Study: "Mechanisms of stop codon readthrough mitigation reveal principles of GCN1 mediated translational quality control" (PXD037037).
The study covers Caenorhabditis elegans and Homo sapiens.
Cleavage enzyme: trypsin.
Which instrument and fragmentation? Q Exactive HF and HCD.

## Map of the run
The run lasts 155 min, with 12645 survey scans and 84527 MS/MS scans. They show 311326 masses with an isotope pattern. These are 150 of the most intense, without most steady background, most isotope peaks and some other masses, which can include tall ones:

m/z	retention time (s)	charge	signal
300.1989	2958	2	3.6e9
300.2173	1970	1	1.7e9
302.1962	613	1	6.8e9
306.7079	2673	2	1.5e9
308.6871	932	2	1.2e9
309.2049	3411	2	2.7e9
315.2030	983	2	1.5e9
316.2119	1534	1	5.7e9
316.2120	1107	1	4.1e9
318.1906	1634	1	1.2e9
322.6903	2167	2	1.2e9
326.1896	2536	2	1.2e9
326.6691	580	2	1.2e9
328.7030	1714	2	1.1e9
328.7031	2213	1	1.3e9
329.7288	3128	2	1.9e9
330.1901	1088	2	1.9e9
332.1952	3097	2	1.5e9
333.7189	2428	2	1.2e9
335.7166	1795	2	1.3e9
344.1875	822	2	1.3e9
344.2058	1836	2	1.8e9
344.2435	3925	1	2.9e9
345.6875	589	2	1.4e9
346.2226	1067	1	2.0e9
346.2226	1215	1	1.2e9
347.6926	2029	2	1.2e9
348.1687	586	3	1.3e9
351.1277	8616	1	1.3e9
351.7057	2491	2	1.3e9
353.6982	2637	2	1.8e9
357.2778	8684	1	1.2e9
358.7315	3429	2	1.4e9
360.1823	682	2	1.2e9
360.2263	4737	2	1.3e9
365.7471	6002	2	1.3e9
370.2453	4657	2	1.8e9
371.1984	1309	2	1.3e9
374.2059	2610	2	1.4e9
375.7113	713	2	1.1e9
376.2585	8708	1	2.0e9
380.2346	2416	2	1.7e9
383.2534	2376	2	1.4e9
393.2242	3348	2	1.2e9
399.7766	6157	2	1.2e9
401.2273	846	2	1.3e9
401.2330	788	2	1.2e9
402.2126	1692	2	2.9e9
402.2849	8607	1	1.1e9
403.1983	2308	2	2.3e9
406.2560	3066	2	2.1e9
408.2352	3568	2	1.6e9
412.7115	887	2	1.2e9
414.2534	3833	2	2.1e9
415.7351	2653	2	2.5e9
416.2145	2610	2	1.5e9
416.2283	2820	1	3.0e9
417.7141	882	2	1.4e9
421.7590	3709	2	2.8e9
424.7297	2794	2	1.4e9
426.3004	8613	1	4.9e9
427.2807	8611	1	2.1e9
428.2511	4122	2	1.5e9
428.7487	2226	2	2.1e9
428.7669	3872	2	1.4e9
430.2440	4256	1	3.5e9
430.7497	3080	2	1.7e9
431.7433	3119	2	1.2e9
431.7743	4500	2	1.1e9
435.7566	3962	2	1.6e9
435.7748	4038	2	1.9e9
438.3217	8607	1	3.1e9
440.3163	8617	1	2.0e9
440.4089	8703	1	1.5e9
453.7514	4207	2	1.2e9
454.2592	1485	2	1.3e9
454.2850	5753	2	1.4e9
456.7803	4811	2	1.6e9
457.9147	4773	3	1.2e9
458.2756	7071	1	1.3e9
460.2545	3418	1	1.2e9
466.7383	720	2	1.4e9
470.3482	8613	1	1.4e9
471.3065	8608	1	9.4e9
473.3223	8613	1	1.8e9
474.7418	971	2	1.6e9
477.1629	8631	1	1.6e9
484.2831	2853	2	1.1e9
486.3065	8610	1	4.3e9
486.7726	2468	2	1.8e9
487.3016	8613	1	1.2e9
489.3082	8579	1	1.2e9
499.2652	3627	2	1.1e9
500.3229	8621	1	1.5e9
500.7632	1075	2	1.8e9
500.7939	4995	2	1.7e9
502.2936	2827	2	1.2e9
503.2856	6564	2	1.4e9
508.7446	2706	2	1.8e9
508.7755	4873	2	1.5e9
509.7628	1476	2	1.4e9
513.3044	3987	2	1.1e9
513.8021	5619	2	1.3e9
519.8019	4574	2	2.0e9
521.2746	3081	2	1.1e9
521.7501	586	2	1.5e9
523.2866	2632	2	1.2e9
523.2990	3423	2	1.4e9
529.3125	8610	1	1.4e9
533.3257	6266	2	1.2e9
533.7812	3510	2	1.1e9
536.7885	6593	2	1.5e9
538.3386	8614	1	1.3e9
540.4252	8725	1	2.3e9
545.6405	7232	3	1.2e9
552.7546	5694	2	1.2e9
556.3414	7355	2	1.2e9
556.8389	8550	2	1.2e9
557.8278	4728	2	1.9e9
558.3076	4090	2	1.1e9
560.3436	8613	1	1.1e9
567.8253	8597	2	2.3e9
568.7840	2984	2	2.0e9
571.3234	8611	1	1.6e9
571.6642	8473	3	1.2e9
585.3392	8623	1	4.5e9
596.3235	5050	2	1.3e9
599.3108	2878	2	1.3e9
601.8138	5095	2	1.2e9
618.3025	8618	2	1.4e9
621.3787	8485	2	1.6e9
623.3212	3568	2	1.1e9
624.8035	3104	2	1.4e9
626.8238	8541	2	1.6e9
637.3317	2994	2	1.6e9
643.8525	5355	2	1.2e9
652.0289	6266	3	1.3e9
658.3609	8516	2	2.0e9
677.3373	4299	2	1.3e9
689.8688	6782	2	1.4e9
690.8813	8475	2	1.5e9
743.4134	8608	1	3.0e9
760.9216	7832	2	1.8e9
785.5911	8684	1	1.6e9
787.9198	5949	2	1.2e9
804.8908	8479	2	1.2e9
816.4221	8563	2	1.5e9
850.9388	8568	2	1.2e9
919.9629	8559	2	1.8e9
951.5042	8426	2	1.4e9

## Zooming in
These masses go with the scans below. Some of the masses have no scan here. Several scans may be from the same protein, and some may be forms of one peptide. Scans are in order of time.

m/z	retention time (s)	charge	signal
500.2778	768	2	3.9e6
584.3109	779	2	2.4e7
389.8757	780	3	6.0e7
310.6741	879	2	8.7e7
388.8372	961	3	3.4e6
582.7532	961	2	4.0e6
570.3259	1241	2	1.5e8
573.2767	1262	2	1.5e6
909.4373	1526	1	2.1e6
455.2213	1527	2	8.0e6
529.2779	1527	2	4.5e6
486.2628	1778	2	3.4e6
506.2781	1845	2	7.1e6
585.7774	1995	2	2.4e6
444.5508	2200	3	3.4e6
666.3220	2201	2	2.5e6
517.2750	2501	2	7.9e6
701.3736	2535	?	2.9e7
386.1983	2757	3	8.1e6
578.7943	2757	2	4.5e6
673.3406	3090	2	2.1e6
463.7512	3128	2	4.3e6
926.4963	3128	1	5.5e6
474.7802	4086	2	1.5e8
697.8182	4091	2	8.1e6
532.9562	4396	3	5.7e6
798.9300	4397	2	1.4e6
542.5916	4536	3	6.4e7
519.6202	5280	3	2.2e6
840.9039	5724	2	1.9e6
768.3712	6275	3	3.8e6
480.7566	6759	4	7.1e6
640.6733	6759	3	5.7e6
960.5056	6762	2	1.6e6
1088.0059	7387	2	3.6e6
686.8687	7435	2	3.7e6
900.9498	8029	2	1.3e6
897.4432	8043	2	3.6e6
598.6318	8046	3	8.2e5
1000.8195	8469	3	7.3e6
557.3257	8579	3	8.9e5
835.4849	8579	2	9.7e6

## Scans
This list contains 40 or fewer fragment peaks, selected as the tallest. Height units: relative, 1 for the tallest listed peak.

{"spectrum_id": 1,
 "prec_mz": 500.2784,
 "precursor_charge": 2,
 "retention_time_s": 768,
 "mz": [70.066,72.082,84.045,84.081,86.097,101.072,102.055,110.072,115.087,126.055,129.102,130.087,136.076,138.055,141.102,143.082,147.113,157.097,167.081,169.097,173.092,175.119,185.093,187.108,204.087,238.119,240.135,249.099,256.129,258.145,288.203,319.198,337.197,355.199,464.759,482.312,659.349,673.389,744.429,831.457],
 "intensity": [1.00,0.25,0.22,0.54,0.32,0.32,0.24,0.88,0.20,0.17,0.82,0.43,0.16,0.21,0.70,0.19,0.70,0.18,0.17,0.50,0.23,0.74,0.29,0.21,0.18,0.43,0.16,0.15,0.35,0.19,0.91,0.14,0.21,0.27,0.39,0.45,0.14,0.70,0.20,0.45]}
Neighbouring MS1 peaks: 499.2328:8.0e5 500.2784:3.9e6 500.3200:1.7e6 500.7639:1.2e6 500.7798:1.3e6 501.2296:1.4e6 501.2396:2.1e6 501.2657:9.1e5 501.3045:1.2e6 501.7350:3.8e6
Identified fragments: imm P 70.07; imm K-NH3 84.08; y1-H2O 129.10; y1-NH3 130.09; a2 141.10; y1 147.11; internal-PS-CO 157.10; internal-PS-H2O 167.08; b2 169.10; internal-TA 173.09; internal-PS 185.09; b3-H2O 238.12; internal-APA 240.14; b3 256.13; internal-AK(+58.01) 258.15; y3 319.20; y6++ 337.20; internal-PAK(+58.01) 355.20; y9++ 464.76; y6 673.39; y7 744.43; y8 831.46
Ranked matches:
- APSAPAK(+58.01)TAK (more likely than not, 70%)

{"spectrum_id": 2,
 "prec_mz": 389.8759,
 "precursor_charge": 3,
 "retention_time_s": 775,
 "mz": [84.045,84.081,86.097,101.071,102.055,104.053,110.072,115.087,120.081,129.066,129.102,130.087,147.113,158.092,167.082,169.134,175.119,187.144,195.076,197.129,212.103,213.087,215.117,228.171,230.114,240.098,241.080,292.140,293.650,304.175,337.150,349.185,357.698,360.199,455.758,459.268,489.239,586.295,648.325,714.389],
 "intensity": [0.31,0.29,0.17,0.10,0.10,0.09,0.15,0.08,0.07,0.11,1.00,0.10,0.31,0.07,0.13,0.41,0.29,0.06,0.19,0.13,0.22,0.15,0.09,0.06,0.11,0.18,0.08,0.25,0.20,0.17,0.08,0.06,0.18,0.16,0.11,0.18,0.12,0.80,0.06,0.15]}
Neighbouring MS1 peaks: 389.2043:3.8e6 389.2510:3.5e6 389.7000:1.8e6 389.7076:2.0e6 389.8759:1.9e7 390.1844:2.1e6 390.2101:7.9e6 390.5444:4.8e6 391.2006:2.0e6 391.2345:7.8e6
Identified fragments: imm E-H2O 84.05; imm K-NH3 84.08; a1 101.07; imm E 102.06; y1-NH3 158.09; y1 175.12; a2 230.11; b2-H2O 240.10; b2-NH3 241.08; y5++ 293.65; y8+++ 304.18; b3-H2O 337.15; y6-NH3++ 349.19; y6++ 357.70; y3 360.20; y8++ 455.76; y4 489.24; y5 586.30; y6 714.39
Ranked matches:
- QEPVKPEQGR (almost certain, 99%)

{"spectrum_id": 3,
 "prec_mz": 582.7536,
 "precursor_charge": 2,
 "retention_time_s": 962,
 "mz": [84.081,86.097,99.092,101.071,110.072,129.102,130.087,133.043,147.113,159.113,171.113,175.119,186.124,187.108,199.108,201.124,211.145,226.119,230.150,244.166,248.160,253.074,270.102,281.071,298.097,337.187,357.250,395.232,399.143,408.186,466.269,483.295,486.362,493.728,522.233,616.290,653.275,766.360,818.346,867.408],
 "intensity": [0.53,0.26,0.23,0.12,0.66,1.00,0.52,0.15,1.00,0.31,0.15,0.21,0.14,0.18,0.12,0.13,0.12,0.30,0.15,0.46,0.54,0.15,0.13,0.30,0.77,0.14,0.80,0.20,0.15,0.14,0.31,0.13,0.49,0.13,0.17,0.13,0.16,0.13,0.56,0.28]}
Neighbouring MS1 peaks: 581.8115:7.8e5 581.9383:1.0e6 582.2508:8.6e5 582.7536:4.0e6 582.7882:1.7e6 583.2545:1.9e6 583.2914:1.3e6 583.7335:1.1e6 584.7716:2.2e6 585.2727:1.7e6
Identified fragments: imm K-NH3 84.08; imm L/I 86.10; imm H 110.07; y1-H2O 129.10; y1-NH3 130.09; a1 133.04; y1 147.11; y2-H2O 230.15; y2 248.16; a2 270.10; b2 298.10; b3 399.14; y8-H2O++ 493.73; y4 522.23; y5 653.28; y6 766.36; y7 867.41
Ranked matches:
- C(+57.02)HTIMNC(+57.02)TK (almost certain, 99%)

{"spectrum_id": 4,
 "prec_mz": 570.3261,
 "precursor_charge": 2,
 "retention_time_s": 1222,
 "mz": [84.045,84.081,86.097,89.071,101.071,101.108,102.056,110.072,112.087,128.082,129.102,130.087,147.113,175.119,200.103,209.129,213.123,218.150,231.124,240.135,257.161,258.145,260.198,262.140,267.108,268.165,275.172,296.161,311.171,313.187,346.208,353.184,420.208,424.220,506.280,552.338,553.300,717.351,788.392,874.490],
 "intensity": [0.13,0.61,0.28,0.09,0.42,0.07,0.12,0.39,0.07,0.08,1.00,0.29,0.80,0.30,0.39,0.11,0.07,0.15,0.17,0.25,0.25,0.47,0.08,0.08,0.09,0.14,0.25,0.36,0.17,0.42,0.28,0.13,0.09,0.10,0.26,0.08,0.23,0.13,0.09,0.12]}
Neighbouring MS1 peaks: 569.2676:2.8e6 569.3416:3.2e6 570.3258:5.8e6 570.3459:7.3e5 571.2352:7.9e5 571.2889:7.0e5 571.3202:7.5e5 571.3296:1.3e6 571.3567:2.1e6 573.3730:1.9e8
Identified fragments: imm E-H2O 84.05; imm K-NH3 84.08; imm L/I 86.10; a1 101.11; imm E 102.06; imm H 110.07; y1-H2O 129.10; y1-NH3 130.09; y1 147.11; y5-H2O++ 258.15; y2 262.14; y4 420.21; y9++ 506.28; y8 874.49
Ranked matches:
- KHEIVLTGDK (almost certain, 99%)

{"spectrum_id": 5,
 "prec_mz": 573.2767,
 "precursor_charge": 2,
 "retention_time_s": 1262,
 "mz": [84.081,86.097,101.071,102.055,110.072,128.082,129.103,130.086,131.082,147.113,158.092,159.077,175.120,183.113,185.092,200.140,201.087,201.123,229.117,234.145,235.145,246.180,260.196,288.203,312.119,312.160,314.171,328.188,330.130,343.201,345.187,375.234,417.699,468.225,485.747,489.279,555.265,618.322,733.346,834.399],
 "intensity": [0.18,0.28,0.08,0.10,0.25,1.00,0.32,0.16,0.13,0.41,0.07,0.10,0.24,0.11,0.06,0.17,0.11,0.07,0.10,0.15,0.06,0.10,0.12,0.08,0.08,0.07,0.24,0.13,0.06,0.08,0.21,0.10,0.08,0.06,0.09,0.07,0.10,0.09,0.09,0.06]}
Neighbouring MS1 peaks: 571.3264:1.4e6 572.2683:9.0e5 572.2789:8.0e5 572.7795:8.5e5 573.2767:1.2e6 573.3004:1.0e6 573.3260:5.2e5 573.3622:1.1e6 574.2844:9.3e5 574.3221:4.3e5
Identified fragments: imm K-NH3 84.08; imm Q 101.07; imm E 102.06; y1-H2O 129.10; y1-NH3 130.09; y1 147.11; a2 183.11; b3 312.16; y7++ 417.70; y8++ 468.23; y4 489.28; y5 618.32; y6 733.35; y7 834.40
Ranked matches:
- (-17.03)-QVTTDEGERK (almost certain, 99%)

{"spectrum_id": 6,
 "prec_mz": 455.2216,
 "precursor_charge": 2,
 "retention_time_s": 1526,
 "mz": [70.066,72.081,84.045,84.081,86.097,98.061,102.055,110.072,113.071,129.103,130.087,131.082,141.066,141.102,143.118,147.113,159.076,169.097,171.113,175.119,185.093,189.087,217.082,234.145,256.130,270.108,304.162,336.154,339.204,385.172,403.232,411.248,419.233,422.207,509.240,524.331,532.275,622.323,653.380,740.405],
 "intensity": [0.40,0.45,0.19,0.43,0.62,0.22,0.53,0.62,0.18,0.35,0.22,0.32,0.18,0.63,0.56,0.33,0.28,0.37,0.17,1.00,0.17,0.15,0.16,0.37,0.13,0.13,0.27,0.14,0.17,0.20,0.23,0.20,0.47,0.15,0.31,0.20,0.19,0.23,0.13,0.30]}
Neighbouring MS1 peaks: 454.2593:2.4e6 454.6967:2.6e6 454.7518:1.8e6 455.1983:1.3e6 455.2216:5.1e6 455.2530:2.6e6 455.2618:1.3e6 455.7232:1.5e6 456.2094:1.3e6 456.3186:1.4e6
Identified fragments: imm E-H2O 84.05; imm K-NH3 84.08; imm L/I 86.10; imm E 102.06; y1-H2O 129.10; y1-NH3 130.09; a2 131.08; b2-H2O 141.07; y1 147.11; b2 159.08; y2 234.15; b3-H2O 270.11; y4 422.21; y5 509.24; y6 622.32
Ranked matches:
- ASELSGMSK (almost certain, 99%)

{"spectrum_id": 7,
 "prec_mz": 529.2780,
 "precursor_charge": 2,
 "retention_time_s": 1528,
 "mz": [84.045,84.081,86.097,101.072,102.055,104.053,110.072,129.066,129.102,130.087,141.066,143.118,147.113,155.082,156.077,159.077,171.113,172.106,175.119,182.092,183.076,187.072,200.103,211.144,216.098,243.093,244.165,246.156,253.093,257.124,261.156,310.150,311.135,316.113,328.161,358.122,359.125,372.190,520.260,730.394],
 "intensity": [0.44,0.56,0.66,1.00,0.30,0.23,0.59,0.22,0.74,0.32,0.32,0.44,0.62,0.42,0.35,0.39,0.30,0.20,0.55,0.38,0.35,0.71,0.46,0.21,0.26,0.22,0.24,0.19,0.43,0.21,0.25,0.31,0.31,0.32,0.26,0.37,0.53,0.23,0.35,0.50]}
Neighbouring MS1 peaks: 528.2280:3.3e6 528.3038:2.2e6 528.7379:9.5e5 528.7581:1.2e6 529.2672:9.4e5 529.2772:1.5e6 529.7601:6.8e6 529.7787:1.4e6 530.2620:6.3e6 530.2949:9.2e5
Identified fragments: imm Q-NH3 84.05; imm K-NH3 84.08; imm L/I 86.10; a1 101.07; imm M 104.05; y1-H2O 129.10; y1-NH3 130.09; y1 147.11; a2 172.11; b2-H2O 182.09; b2-NH3 183.08; b2 200.10; internal-PL 211.14; y2 261.16; b3-H2O 310.15; b3-NH3 311.14; b3 328.16; y3-NH3 372.19; y4 520.26; y6 730.39
Ranked matches:
- QAQPLMQNK (almost certain, 99%)

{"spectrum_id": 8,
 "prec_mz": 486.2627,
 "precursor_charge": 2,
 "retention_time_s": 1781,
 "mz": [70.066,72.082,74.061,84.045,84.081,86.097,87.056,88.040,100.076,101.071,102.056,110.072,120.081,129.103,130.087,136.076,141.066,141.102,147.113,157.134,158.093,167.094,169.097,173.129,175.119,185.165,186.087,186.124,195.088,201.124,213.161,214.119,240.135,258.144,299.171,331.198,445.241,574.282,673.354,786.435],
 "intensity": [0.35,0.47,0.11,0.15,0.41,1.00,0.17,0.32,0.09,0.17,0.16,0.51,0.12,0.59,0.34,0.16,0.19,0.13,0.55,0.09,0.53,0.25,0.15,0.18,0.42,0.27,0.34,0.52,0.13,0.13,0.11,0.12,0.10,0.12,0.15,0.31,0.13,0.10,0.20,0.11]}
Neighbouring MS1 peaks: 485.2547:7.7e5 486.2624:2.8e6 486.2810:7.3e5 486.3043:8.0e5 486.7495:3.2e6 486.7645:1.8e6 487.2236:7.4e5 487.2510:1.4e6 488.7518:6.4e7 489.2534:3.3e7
Identified fragments: imm P 70.07; imm V 72.08; imm E-H2O 84.05; imm K-NH3 84.08; imm L/I 86.10; a1 87.06; imm E 102.06; y1-H2O 129.10; y1-NH3 130.09; y1 147.11; a2 158.09; internal-LV-CO 185.17; b2 186.09; internal-LV 213.16; y4-H2O++ 214.12; b3 299.17; y3 331.20; y4 445.24; y5 574.28; y6 673.35; y7 786.44
Ranked matches:
- NALVENPSK (almost certain, 99%)

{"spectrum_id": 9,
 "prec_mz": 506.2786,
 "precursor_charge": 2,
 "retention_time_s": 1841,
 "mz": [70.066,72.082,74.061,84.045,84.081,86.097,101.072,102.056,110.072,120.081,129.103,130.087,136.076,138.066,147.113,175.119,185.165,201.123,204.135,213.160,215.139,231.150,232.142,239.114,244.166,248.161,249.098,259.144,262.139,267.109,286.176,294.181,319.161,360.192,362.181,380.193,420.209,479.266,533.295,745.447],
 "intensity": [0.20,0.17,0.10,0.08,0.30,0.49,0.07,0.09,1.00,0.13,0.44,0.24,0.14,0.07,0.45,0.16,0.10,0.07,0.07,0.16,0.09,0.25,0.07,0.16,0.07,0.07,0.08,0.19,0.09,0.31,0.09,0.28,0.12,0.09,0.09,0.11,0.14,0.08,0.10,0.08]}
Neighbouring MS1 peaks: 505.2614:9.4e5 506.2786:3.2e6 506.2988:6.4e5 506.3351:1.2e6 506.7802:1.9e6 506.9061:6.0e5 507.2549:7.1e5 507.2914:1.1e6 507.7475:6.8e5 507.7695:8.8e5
Compared with scan 4, this peptide measures about 128.10 Da lighter. Shared peaks include that scan's y1, y2 and y4.
Identified fragments: imm V 72.08; imm T 74.06; imm E-H2O 84.05; imm K-NH3 84.08; imm L/I 86.10; imm E 102.06; imm H 110.07; y1-H2O 129.10; y1-NH3 130.09; y1 147.11; internal-IV-CO 185.17; internal-IV 213.16; internal-LT 215.14; a2 239.11; b2-H2O 249.10; y2 262.14; b2 267.11; y3 319.16; b3-H2O 362.18; b3 380.19; y4 420.21; b4 479.27; y5 533.30; y7 745.45
Ranked matches:
- HEIVLTGDK (almost certain, 99%)

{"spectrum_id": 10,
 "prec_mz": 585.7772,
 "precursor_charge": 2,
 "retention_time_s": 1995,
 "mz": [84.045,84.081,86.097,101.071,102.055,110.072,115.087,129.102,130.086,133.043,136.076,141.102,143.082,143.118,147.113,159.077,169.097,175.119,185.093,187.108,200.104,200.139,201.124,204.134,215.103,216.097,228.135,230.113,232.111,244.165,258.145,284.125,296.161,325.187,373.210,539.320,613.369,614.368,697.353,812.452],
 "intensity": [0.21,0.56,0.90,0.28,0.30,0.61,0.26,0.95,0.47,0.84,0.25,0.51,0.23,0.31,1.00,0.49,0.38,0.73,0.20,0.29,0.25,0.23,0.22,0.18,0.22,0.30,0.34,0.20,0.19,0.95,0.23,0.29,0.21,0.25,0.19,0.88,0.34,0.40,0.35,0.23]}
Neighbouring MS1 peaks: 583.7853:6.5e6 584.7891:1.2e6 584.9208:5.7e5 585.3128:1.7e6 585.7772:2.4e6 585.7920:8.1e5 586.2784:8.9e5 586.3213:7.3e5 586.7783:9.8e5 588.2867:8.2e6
Identified fragments: imm Q-NH3 84.05; imm K-NH3 84.08; imm Q 101.07; y1-H2O 129.10; y1-NH3 130.09; imm C(cam) 133.04; imm Y 136.08; y1 147.11; a2 187.11; b2 215.10; y2-NH3 258.15; y6 697.35
Ranked matches:
- VDC(+57.02)VYSATQK (highly likely, 90%)

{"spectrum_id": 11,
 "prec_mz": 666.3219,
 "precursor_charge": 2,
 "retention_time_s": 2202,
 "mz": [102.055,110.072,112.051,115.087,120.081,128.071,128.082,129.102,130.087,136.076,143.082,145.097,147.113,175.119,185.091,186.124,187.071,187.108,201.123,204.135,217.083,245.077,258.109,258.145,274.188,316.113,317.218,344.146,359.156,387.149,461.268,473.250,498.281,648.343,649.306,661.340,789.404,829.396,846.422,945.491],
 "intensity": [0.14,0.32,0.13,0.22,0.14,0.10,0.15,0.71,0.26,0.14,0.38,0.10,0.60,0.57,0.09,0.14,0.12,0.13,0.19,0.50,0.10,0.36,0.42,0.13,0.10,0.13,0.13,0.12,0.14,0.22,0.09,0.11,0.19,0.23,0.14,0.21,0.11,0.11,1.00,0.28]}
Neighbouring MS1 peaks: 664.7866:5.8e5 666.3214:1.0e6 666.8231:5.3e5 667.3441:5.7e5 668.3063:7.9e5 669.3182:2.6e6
Identified fragments: imm E 102.06; imm H 110.07; a2 115.09; imm Y 136.08; b2 143.08; y1 175.12; internal-AD 187.07; internal-DE-CO 217.08; internal-DE 245.08; b3 258.11; y2 274.19; internal-ADE 316.11; internal-DEV 344.15; a4 359.16; b4 387.15; y8++ 473.25; y4 498.28; y5 661.34; y6 789.40; y7-NH3 829.40; y7 846.42; y8 945.49
Ranked matches:
- AADEVGQYSHVR (almost certain, 99%)

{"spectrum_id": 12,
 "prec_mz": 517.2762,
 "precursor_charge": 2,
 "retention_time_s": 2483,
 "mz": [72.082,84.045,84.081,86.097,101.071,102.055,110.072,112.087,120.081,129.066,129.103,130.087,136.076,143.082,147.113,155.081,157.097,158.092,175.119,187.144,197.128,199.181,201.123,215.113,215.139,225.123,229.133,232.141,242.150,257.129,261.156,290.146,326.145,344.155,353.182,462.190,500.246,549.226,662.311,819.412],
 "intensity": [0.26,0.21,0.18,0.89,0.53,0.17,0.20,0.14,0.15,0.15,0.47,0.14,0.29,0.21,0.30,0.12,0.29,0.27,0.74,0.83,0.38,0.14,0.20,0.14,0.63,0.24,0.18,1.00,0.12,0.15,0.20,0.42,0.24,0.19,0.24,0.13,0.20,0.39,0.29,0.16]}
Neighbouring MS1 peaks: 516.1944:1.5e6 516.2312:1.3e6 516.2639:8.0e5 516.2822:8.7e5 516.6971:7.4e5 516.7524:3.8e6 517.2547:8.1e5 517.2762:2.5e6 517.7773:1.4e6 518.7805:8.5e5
Identified fragments: imm V 72.08; imm E-H2O 84.05; imm K-NH3 84.08; imm L/I 86.10; imm E 102.06; y1-H2O 129.10; y1-NH3 130.09; y1 147.11; a2 187.14; b2-H2O 197.13; b2 215.14; y7 819.41
Ranked matches:
- TIVEEDTVK (highly likely, 90%)

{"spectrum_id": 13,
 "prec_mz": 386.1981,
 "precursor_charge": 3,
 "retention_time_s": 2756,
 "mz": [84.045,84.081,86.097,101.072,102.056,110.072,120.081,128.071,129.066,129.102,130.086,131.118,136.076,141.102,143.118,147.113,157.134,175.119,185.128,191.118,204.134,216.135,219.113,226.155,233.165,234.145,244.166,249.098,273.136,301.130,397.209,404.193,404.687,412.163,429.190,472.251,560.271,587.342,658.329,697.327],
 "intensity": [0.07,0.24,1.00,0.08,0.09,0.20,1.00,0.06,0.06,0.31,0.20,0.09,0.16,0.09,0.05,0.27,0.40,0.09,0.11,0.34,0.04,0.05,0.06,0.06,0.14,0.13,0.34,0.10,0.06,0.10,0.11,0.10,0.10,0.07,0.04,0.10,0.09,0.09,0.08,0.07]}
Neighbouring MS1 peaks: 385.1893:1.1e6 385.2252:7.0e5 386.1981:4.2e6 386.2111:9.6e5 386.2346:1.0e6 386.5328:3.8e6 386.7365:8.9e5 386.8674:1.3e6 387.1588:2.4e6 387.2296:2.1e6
Identified fragments: imm Q-NH3 84.05; imm K-NH3 84.08; imm L/I 86.10; imm Q 101.07; imm H 110.07; imm F 120.08; y1-H2O 129.10; y1-NH3 130.09; imm Y 136.08; y1 147.11; a2 191.12; y2-H2O 216.14; b2 219.11; y2 234.15; internal-HY-CO 273.14; internal-HY 301.13; y3 397.21; y6-H2O++ 404.19; y6-NH3++ 404.69; internal-QHY 429.19; y4 560.27; y5 697.33
Ranked matches:
- AFIQHYYSK (almost certain, 99%)

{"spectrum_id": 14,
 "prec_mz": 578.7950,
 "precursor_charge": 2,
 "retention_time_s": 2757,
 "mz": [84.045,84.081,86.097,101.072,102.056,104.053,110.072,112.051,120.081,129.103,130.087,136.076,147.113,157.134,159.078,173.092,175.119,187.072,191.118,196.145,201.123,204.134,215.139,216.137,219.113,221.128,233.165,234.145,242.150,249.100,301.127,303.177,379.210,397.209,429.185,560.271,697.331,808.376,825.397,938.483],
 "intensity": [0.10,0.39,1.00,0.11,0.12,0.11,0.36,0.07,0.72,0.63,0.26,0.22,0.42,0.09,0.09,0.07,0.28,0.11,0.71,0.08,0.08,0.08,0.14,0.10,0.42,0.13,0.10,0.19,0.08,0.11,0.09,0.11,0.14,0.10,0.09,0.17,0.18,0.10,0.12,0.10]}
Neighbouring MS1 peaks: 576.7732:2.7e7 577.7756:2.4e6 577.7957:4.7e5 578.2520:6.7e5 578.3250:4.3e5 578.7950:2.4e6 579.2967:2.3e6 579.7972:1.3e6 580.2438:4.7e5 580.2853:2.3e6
The same neutral mass as scan 13, in a different charge state and at about the same time. Shared peaks include scan 13's b2, y1, y2, y3, y4 and y5.
Identified fragments: imm Q-NH3 84.05; imm K-NH3 84.08; imm L/I 86.10; imm Q 101.07; imm H 110.07; imm F 120.08; y1-H2O 129.10; y1-NH3 130.09; imm Y 136.08; y1 147.11; a2 191.12; y2-H2O 216.14; b2 219.11; y2 234.15; internal-IQ 242.15; internal-IQH 379.21; y3 397.21; y4 560.27; y5 697.33; y6 825.40; y7 938.48
Ranked matches:
- AFIQHYYSK (almost certain, 99%)

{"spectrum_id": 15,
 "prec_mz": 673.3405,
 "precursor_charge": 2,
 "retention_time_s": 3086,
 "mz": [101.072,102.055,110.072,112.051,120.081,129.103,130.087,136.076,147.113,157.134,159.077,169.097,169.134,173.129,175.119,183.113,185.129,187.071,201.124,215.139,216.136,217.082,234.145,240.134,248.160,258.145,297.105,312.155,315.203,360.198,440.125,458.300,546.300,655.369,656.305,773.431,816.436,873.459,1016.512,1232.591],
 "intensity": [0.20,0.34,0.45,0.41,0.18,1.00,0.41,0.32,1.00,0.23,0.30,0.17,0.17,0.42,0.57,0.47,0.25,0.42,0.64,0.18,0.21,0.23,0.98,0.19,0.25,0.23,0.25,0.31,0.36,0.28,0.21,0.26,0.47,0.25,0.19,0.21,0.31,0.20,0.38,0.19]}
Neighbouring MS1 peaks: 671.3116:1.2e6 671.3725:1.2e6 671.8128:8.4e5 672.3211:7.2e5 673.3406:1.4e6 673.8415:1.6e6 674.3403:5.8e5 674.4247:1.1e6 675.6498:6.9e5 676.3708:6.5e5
Identified fragments: imm Q 101.07; imm E 102.06; a2 173.13; y1 175.12; b2-H2O 183.11; b2 201.12; b3-H2O 312.16; y3 360.20; y5 546.30; y7 773.43; y10 1016.51; y12 1232.59
Ranked matches:
- ISEGGENLSVGQR (almost certain, 99%)

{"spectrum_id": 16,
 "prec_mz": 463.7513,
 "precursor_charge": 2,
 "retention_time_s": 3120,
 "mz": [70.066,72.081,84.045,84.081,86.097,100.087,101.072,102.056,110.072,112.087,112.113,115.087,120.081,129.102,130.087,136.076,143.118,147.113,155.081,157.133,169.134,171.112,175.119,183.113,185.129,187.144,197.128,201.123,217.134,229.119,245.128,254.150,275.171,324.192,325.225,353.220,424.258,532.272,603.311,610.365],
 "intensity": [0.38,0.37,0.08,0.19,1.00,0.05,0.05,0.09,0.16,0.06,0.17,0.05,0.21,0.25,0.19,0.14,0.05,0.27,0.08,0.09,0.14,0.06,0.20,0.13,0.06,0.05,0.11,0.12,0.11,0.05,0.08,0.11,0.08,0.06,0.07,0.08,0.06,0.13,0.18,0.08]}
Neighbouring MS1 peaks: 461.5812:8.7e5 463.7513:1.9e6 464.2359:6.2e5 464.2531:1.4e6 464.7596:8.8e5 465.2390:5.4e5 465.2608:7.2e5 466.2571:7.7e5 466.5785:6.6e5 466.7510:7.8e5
Identified fragments: imm V 72.08; a1 84.05; imm K-NH3 84.08; imm L/I 86.10; imm Q 101.07; imm E 102.06; y1-H2O 129.10; y1-NH3 130.09; y1 147.11; internal-LA-CO 157.13; a2 183.11; internal-LA 185.13; y2-NH3 201.12; y3 275.17; b3 324.19; y5 532.27; y6 603.31
Ranked matches:
- (-17.03)-QVLAEQGAK (almost certain, 98%)

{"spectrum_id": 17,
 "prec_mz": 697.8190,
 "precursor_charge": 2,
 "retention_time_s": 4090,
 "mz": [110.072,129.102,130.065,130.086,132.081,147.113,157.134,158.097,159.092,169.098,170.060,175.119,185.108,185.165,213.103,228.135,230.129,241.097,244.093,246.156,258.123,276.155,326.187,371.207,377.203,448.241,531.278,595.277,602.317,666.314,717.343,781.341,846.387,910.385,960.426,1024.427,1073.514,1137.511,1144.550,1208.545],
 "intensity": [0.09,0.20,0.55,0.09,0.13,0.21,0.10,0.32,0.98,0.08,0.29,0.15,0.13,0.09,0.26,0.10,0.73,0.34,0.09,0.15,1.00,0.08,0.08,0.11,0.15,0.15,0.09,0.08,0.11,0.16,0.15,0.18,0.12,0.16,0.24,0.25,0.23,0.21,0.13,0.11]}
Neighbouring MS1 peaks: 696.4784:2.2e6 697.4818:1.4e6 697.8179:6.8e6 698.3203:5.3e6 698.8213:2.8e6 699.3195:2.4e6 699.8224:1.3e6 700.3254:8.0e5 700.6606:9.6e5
Identified fragments: y1-H2O 129.10; y1-NH3 130.09; y1 147.11; imm W 159.09; internal-LN 228.14; a2 230.13; internal-NE 244.09; b2 258.12; y2 276.16; b3 371.21; y3 377.20; y4 448.24; y5-CH4SO 531.28; y5 595.28; y6-CH4SO 602.32; y6 666.31; y7-CH4SO 717.34; y7 781.34; y8-CH4SO 846.39; y8 910.39; y9-CH4SO 960.43; y9 1024.43; y10-CH4SO 1073.51; y10 1137.51; y11-CH4SO 1144.55; y11 1208.55
Ranked matches:
- WALNEDAM(+15.99)ATEK (almost certain, 99%)

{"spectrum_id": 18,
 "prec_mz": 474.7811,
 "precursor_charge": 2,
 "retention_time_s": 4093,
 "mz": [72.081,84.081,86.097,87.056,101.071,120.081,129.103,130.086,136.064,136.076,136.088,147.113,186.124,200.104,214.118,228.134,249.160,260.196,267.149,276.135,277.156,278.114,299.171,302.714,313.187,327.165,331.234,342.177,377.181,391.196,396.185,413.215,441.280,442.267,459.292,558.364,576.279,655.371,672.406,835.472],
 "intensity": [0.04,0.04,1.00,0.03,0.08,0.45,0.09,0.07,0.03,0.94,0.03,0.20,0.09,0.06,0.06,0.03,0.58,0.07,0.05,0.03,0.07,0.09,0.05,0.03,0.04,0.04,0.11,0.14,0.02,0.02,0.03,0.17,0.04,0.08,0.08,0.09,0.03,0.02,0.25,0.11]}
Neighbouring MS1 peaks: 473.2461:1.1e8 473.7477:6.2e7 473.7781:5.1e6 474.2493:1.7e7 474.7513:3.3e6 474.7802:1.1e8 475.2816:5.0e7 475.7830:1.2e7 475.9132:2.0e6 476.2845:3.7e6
Identified fragments: imm V 72.08; imm K-NH3 84.08; imm L/I 86.10; imm N 87.06; imm Q 101.07; y1-H2O 129.10; y1-NH3 130.09; imm Y 136.08; y1 147.11; internal-NV-CO 186.12; internal-QA 200.10; internal-NV 214.12; internal-VQ 228.13; a2 249.16; y2 260.20; b2 277.16; internal-YN 278.11; internal-VQA 299.17; internal-QAL 313.19; y3 331.23; internal-NVQ 342.18; internal-YNV 377.18; b3 391.20; internal-NVQA 413.22; y4-H2O 441.28; y4-NH3 442.27; y4 459.29; y5 558.36; y6-NH3 655.37; y6 672.41; y7 835.47
Ranked matches:
- LYNVQALK (almost certain, 99%)

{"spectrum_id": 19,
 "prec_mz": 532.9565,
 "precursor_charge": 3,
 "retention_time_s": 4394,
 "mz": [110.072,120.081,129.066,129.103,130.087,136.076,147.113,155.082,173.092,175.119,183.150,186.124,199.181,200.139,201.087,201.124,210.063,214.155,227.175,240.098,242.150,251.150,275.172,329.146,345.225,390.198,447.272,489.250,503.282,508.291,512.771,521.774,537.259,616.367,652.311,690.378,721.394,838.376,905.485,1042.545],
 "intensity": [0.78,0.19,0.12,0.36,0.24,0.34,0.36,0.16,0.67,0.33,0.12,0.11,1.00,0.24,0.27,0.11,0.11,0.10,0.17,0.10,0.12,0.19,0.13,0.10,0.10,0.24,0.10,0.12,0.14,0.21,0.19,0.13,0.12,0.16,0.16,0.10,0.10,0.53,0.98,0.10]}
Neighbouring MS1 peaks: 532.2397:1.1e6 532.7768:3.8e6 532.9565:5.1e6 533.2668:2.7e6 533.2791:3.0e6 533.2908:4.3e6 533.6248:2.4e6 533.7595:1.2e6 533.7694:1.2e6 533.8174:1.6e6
Identified fragments: imm H 110.07; imm Y 136.08; a2 173.09; y1 175.12; internal-IL-CO 199.18; b2 201.09; internal-QI-CO 214.16; internal-IL 227.18; internal-QI 242.15; internal-LH 251.15; b3 329.15; y3 345.23; y4 508.29; y9-H2O++ 512.77; y9++ 521.77; y12-NH3++ 690.38; y6 721.39; y8 905.49; y9 1042.55
Ranked matches:
- AEQILHPSNVYVAR (almost certain, 99%)

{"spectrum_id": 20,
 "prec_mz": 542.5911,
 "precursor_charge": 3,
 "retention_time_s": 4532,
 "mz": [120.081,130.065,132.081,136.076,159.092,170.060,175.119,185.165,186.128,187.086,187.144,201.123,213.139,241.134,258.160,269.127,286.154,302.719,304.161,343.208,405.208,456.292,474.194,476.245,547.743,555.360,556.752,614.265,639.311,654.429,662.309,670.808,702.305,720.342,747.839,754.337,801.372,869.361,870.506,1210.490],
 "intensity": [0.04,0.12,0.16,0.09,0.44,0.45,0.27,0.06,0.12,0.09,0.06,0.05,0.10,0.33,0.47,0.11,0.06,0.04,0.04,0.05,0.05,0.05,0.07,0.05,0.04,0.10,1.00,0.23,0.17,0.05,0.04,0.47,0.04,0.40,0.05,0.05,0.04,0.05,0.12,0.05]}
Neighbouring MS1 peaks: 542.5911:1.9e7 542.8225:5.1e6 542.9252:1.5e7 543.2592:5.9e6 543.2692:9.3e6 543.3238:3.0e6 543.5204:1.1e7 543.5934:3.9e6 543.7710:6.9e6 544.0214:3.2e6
Identified fragments: imm Y 136.08; imm W 159.09; y1 175.12; a2 258.16; b2 286.15; y2 304.16; y3 405.21; internal-DSRD 474.19; y4 476.25; y9-H2O++ 547.74; y9++ 556.75; y10++ 614.27; y5 639.31; y11++ 670.81; y12++ 720.34; y6 754.34; y7 869.36; y10-NH3 1210.49
Ranked matches:
- WVIDSRDDYATER (almost certain, 99%)

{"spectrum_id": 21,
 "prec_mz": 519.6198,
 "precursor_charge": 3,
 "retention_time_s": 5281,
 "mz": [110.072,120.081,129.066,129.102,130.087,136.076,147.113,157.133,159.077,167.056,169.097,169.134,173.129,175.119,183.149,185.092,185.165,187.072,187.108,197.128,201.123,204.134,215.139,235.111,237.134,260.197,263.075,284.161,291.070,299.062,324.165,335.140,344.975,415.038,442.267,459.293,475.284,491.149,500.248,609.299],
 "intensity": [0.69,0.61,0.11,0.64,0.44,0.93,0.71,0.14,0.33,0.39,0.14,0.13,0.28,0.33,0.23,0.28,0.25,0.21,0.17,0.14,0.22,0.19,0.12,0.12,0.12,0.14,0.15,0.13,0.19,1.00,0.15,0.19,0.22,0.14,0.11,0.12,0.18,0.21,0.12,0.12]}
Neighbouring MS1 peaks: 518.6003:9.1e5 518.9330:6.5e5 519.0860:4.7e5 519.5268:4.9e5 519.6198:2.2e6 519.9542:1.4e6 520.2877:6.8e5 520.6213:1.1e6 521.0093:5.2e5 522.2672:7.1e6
Against scan 18, the neutral mass is about 608.29 Da heavier. Recurring here: scan 18's y1, y2 and y4.
Identified fragments: imm H 110.07; y1-H2O 129.10; y1-NH3 130.09; imm Y 136.08; y1 147.11; a2 159.08; b2 187.07; y2 260.20; y4-NH3 442.27; y4 459.29; b8++ 500.25; b5 609.30
Ranked matches:
- DAVHK(+58.01)LYNVQALK (more likely than not, 70%)

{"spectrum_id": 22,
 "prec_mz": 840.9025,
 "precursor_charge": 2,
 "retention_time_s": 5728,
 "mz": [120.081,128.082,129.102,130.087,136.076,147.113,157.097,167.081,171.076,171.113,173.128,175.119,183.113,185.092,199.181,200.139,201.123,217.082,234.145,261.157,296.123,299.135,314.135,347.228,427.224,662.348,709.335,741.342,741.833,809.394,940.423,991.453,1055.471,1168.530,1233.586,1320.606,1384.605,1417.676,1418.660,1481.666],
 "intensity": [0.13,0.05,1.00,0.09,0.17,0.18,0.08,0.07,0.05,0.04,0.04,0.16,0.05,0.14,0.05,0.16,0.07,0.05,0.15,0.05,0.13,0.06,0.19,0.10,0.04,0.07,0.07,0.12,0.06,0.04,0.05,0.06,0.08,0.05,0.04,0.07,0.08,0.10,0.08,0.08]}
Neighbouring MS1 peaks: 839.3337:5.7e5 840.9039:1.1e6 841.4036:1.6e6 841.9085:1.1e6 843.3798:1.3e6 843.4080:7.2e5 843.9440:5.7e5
Identified fragments: y1-H2O 129.10; y1-NH3 130.09; y1 147.11; b2-NH3 183.11; b2 200.14; y2 234.15; internal-PSE-H2O 296.12; internal-PSE 314.14; y3 347.23; y5 662.35; y12-CH4SO++ 709.34; y12++ 741.34; y6 809.39; y7 940.42; y8-CH4SO 991.45; y8 1055.47; y9 1168.53; y10-CH4SO 1233.59; y11-CH4SO 1320.61; y11 1384.61; y12-CH4SO 1417.68; y12 1481.67
Ranked matches:
- AKPSEIDMM(+15.99)WELSK (more likely than not, 80%)
- AKPSEIDM(+15.99)MWELSK (less likely, 15%)
The peaks do not settle the modification site.

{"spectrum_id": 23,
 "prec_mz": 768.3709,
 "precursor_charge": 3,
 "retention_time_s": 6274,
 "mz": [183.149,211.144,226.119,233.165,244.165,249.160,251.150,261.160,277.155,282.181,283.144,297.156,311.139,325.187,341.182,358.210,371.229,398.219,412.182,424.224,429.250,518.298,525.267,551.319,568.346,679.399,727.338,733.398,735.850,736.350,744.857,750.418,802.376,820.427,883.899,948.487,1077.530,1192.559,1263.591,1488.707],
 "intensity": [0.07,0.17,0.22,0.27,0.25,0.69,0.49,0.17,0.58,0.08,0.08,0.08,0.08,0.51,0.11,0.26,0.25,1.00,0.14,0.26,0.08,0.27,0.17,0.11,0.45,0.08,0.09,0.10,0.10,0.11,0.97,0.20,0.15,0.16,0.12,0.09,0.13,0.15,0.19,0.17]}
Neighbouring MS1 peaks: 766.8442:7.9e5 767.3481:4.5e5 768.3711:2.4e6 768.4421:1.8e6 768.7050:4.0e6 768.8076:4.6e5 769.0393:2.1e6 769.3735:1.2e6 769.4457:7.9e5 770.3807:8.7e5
Identified fragments: internal-PQ 226.12; internal-FL-CO 233.17; a2 249.16; internal-FL 261.16; b2 277.16; internal-YF-CO 283.14; internal-PQA 297.16; internal-YF 311.14; internal-DPQA 412.18; b3 424.22; y7 733.40; y14-H2O++ 735.85; y14-NH3++ 736.35; y14++ 744.86; y15++ 802.38; y8 820.43; y16++ 883.90; y9 948.49; y10 1077.53; y11 1192.56; y12 1263.59; y14 1488.71
Ranked matches:
- LYFLYDPQADEQSGTSGQRK (almost certain, 99%)

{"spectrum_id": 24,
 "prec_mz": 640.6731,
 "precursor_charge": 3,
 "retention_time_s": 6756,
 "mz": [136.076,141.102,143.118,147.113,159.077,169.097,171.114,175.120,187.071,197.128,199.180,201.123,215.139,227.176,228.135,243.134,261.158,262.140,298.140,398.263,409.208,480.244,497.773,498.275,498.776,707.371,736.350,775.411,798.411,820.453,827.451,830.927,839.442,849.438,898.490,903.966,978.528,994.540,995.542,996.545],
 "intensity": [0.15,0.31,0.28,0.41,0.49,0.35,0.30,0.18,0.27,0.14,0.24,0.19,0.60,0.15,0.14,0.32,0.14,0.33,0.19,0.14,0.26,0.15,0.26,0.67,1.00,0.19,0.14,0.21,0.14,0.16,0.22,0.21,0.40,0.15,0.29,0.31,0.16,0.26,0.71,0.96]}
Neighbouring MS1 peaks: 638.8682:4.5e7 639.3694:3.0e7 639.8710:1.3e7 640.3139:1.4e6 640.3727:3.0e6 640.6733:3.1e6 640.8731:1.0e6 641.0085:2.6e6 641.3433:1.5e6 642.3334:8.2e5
Identified fragments: imm Y 136.08; y1 147.11; a2 215.14; b2 243.13; y2 262.14; y3 409.21; y12++ 775.41; y6 798.41; y13-NH3++ 830.93; y13++ 839.44; y14++ 903.97
Ranked matches:
- IEQVVRPYHFLEFDK (almost certain, 99%)

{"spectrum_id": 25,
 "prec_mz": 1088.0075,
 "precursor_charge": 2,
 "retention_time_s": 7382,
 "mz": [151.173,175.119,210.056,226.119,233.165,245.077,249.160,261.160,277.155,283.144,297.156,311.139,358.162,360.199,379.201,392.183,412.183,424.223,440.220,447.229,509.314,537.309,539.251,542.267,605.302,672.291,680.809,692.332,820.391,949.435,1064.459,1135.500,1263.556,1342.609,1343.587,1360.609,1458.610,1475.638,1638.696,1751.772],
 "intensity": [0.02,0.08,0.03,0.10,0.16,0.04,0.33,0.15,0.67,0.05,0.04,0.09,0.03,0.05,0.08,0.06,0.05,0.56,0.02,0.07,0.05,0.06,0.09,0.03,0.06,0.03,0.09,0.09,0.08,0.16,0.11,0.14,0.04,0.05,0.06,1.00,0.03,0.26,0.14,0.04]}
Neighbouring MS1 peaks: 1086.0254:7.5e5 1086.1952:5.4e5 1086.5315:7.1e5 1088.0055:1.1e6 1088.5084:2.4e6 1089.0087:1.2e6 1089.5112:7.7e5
Against scan 23, the neutral mass is about 128.09 Da lighter. Shared peaks include scan 23's b2 and b3. Shifted by that mass: scan 23's y7 to 605.30 (y6 here), y8 to 692.33 (y7 here), y9 to 820.39 (y8 here), y10 to 949.44 (y9 here), y11 to 1064.46 (y10 here).
Identified fragments: y1 175.12; internal-PQ 226.12; internal-FL-CO 233.17; internal-DE 245.08; a2 249.16; internal-FL 261.16; b2 277.16; internal-YF-CO 283.14; internal-PQA 297.16; internal-YF 311.14; y3 360.20; internal-LYD 392.18; internal-DPQA 412.18; b3 424.22; y4 447.23; a4 509.31; b4 537.31; internal-FLYD 539.25; y6 605.30; y13-NH3++ 672.29; y13++ 680.81; y7 692.33; y8 820.39; y9 949.44; y10 1064.46; y11 1135.50; y12 1263.56; y13-H2O 1342.61; y13-NH3 1343.59; y13 1360.61; y14-NH3 1458.61; y14 1475.64; y15 1638.70; y16 1751.77
Ranked matches:
- LYFLYDPQADEQSGTSGQR (almost certain, 99%)

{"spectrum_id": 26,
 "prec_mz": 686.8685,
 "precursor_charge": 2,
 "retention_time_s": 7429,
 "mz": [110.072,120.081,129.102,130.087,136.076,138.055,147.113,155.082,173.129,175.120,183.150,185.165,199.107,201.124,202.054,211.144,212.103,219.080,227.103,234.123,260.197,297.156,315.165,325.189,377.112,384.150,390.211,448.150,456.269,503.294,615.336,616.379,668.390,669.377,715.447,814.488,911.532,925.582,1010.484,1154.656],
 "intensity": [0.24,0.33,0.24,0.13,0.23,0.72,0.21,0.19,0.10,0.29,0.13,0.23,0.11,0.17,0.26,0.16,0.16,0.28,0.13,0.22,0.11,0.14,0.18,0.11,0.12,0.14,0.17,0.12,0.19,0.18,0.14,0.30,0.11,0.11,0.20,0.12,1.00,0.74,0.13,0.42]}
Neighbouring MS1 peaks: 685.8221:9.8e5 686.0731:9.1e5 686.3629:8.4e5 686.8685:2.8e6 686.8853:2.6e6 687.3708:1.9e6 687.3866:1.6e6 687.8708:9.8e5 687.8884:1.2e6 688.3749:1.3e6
Identified fragments: b2-CH4SO 155.08; y1 175.12; b3-CH4SO 212.10; b2 219.08; internal-M(+15.99)GGD 377.11; b5-CH4SO 384.15; y3 390.21; b5 448.15; y4 503.29; y5 616.38; y6 715.45; y8 925.58; y11 1154.66
Ranked matches:
- AM(+15.99)GGDPLVLLTNR (almost certain, 99%)

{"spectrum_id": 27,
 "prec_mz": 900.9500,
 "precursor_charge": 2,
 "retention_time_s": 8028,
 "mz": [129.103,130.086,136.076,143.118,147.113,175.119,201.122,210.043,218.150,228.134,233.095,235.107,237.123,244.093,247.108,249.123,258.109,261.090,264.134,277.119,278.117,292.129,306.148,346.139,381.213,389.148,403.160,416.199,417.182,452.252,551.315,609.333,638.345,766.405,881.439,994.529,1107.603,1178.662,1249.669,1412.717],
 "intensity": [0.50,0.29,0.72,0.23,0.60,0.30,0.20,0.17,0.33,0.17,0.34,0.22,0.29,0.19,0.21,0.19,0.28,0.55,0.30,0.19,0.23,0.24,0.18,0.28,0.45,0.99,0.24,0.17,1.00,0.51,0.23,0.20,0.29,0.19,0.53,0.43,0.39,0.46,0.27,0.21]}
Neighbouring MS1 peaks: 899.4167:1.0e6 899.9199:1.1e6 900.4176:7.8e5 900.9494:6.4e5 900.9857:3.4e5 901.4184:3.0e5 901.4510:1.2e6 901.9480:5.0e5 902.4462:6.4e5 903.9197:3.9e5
Identified fragments: y1-H2O 129.10; y1-NH3 130.09; imm Y 136.08; y1 147.11; y2-NH3 201.12; y2 218.15; a2 233.10; internal-YA 235.11; internal-DQ 244.09; internal-EQ 258.11; b2 261.09; internal-QY-CO 264.13; internal-QY 292.13; y3 381.21; b3 389.15; y4 452.25; y5 551.32; y6 638.35; y7 766.41; y8 881.44; y9 994.53; y10 1107.60; y11 1178.66; y12 1249.67; y13 1412.72
Ranked matches:
- MEQYAALIDQSVAYAK (almost certain, 99%)

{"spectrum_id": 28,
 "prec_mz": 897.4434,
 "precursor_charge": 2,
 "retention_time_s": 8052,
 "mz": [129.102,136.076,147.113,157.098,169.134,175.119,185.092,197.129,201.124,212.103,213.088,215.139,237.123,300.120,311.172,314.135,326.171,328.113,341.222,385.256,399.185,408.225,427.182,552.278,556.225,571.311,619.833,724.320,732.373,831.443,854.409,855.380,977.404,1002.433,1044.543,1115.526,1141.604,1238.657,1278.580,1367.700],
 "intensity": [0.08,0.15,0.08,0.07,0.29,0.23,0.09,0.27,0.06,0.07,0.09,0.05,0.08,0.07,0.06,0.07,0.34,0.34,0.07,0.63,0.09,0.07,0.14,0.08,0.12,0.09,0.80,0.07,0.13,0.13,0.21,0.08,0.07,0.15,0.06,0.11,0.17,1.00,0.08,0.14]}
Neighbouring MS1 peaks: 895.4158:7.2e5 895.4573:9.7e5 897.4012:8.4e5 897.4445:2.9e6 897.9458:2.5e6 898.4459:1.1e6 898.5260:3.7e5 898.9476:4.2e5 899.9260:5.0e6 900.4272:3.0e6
Identified fragments: internal-PV-CO 169.13; y1 175.12; internal-DP-CO 185.09; internal-PV 197.13; internal-VT 201.12; internal-PN 212.10; internal-DP 213.09; a3 300.12; internal-PNV 311.17; internal-PVE 326.17; b3 328.11; y3 385.26; a4 399.19; internal-PPNV 408.23; b4 427.18; b5 556.23; y10++ 571.31; y11++ 619.83; y6 732.37; y7 831.44; y9 1044.54; y10 1141.60; y11 1238.66; y12 1367.70
Ranked matches:
- DDPVEPPNVVTMDPIR (almost certain, 98%)

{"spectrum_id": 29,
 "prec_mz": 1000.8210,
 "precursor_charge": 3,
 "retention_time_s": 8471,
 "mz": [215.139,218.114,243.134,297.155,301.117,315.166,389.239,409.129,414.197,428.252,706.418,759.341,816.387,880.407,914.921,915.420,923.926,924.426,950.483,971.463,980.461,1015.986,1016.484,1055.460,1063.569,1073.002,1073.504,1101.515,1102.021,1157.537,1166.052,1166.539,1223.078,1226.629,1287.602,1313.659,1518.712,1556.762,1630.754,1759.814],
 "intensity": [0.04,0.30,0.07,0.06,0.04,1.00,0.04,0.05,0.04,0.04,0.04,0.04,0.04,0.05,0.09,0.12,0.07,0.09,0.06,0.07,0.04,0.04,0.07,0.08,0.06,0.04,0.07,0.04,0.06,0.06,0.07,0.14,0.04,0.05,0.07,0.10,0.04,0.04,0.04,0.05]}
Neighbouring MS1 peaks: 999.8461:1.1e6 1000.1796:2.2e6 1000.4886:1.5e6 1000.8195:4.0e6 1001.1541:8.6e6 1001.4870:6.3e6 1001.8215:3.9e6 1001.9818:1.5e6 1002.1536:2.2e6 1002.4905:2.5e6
Identified fragments: none made
Ranked matches: no peptide assigned

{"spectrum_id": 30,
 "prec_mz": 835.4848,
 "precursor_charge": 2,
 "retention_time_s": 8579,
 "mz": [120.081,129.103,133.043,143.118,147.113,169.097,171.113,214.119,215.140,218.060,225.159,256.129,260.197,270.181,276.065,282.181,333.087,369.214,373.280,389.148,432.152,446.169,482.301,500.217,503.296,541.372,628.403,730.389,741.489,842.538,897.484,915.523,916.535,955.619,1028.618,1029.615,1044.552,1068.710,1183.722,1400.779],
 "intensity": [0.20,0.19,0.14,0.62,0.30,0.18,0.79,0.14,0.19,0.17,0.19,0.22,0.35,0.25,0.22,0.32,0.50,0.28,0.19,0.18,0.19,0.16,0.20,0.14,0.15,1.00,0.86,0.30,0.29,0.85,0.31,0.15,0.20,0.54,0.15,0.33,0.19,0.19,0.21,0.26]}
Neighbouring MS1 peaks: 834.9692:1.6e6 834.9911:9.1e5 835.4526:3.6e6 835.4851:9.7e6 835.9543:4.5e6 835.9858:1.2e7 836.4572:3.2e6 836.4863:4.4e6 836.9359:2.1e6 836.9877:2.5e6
Identified fragments: y1-H2O 129.10; imm C(cam) 133.04; a2 143.12; y1 147.11; internal-PA 169.10; b2 171.11; internal-LT 215.14; internal-GC(+57.02) 218.06; internal-SPA 256.13; y2 260.20; b3 270.18; internal-C(+57.02)D 276.07; internal-PAL 282.18; internal-GC(+57.02)D 333.09; internal-ISPA 369.21; y3 373.28; internal-C(+57.02)DL 389.15; internal-VGC(+57.02)D 432.15; internal-GC(+57.02)DL 446.17; y5 541.37; y6 628.40; y7 741.49; y8 842.54; y9 955.62; y10 1068.71; y11 1183.72; y13 1400.78
Ranked matches:
- GLVGC(+57.02)DLLTISPALLK (almost certain, 99%)

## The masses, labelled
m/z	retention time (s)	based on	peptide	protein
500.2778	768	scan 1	APSAPAK(+58.01)TAK (uncertain)	rpl-23A.1, if the peptide is right
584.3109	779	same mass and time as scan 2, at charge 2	QEPVKPEQGR	rho-1
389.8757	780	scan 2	QEPVKPEQGR	rho-1
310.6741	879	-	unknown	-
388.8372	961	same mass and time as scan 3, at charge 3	C(+57.02)HTIMNC(+57.02)TK	sdhb-1
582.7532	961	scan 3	C(+57.02)HTIMNC(+57.02)TK	sdhb-1
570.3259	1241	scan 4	KHEIVLTGDK	gldi-2
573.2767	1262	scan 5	(-17.03)-QVTTDEGERK	rab-6.2
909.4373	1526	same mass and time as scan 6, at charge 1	ASELSGMSK	sec-22
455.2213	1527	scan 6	ASELSGMSK	sec-22
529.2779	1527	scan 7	QAQPLMQNK	gldi-2
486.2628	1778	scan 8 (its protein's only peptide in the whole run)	NALVENPSK	Transmembrane protein (Q22478) (rests on one peptide)
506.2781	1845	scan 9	HEIVLTGDK	gldi-2
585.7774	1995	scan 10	VDC(+57.02)VYSATQK	agxt-1
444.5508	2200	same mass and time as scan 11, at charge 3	AADEVGQYSHVR	mrps-2
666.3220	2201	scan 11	AADEVGQYSHVR	mrps-2
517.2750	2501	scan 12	TIVEEDTVK	set-18
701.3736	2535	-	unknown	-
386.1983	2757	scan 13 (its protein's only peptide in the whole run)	AFIQHYYSK	ran-4 (rests on one peptide)
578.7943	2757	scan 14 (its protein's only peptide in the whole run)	AFIQHYYSK	ran-4 (rests on one peptide)
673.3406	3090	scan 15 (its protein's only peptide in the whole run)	ISEGGENLSVGQR	mrp-1 (rests on one peptide)
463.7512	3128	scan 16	(-17.03)-QVLAEQGAK	nuo-1
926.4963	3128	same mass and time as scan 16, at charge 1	(-17.03)-QVLAEQGAK	nuo-1
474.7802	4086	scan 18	LYNVQALK	rpl-23A.1
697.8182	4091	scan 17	WALNEDAM(+15.99)ATEK	tald-1
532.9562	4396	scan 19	AEQILHPSNVYVAR	set-18
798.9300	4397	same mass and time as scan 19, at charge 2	AEQILHPSNVYVAR	set-18
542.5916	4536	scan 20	WVIDSRDDYATER	sdhb-1
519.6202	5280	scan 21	DAVHK(+58.01)LYNVQALK (uncertain)	rpl-23A.1, if the peptide is right
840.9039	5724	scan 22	AKPSEIDMM(+15.99)WELSK (site uncertain)	nuo-1
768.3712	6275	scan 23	LYFLYDPQADEQSGTSGQRK	Protein Skeletor (Q93535)
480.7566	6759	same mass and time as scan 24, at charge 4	IEQVVRPYHFLEFDK	sec-22
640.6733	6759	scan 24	IEQVVRPYHFLEFDK	sec-22
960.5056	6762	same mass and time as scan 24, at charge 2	IEQVVRPYHFLEFDK	sec-22
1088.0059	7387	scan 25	LYFLYDPQADEQSGTSGQR	Protein Skeletor (Q93535)
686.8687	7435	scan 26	AM(+15.99)GGDPLVLLTNR	gldi-2
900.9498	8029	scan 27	MEQYAALIDQSVAYAK	tald-1
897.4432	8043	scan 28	DDPVEPPNVVTMDPIR	rab-6.2
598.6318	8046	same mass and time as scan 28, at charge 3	DDPVEPPNVVTMDPIR	rab-6.2
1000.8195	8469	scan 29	unknown	-
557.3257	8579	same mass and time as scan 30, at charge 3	GLVGC(+57.02)DLLTISPALLK	tald-1
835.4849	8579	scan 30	GLVGC(+57.02)DLLTISPALLK	tald-1

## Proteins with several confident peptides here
- Scans 3 and 20: 2 peptides of Succinate dehydrogenase [ubiquinone] iron-sulfur subunit, mitochondrial (sdhb-1, Q09545). These scans cover residues 232-244 and 257-265 of its 298 residues.
- Scans 4, 7, 9 and 26: 4 peptides of EGF-like domain-containing protein (gldi-2, Q7JP80). These scans cover residues 482-494, 560-569 and 756-764 of its 911 residues.
- Scans 5 and 28: 2 peptides of Ras-related protein rab-6.2 (rab-6.2, Q22782). These scans cover residues 132-141 and 177-192 of its 205 residues.
- Scans 6 and 24: 2 peptides of Vesicle-trafficking protein SEC22b (sec-22, Q94241). These scans cover residues 103-117 and 169-177 of its 214 residues.
- Scans 12 and 19: 2 peptides of Histone-lysine N-methyltransferase set-18 (set-18, Q8I4F7). These scans cover residues 312-320 and 355-368 of its 507 residues.
- Scans 16 and 22: 2 peptides of NADH dehydrogenase [ubiquinone] flavoprotein 1, mitochondrial (nuo-1, Q17880). These scans cover residues 415-428 and 467-475 of its 479 residues.
- Scans 17, 27 and 30: 3 peptides of Transaldolase (tald-1, Q966C7). These scans cover residues 44-59, 235-250 and 285-296 of its 319 residues.
- Scans 23 and 25: 2 peptides of Protein Skeletor (CELE_F20D1.3, Q93535). These scans cover residues 43-62 of its 463 residues.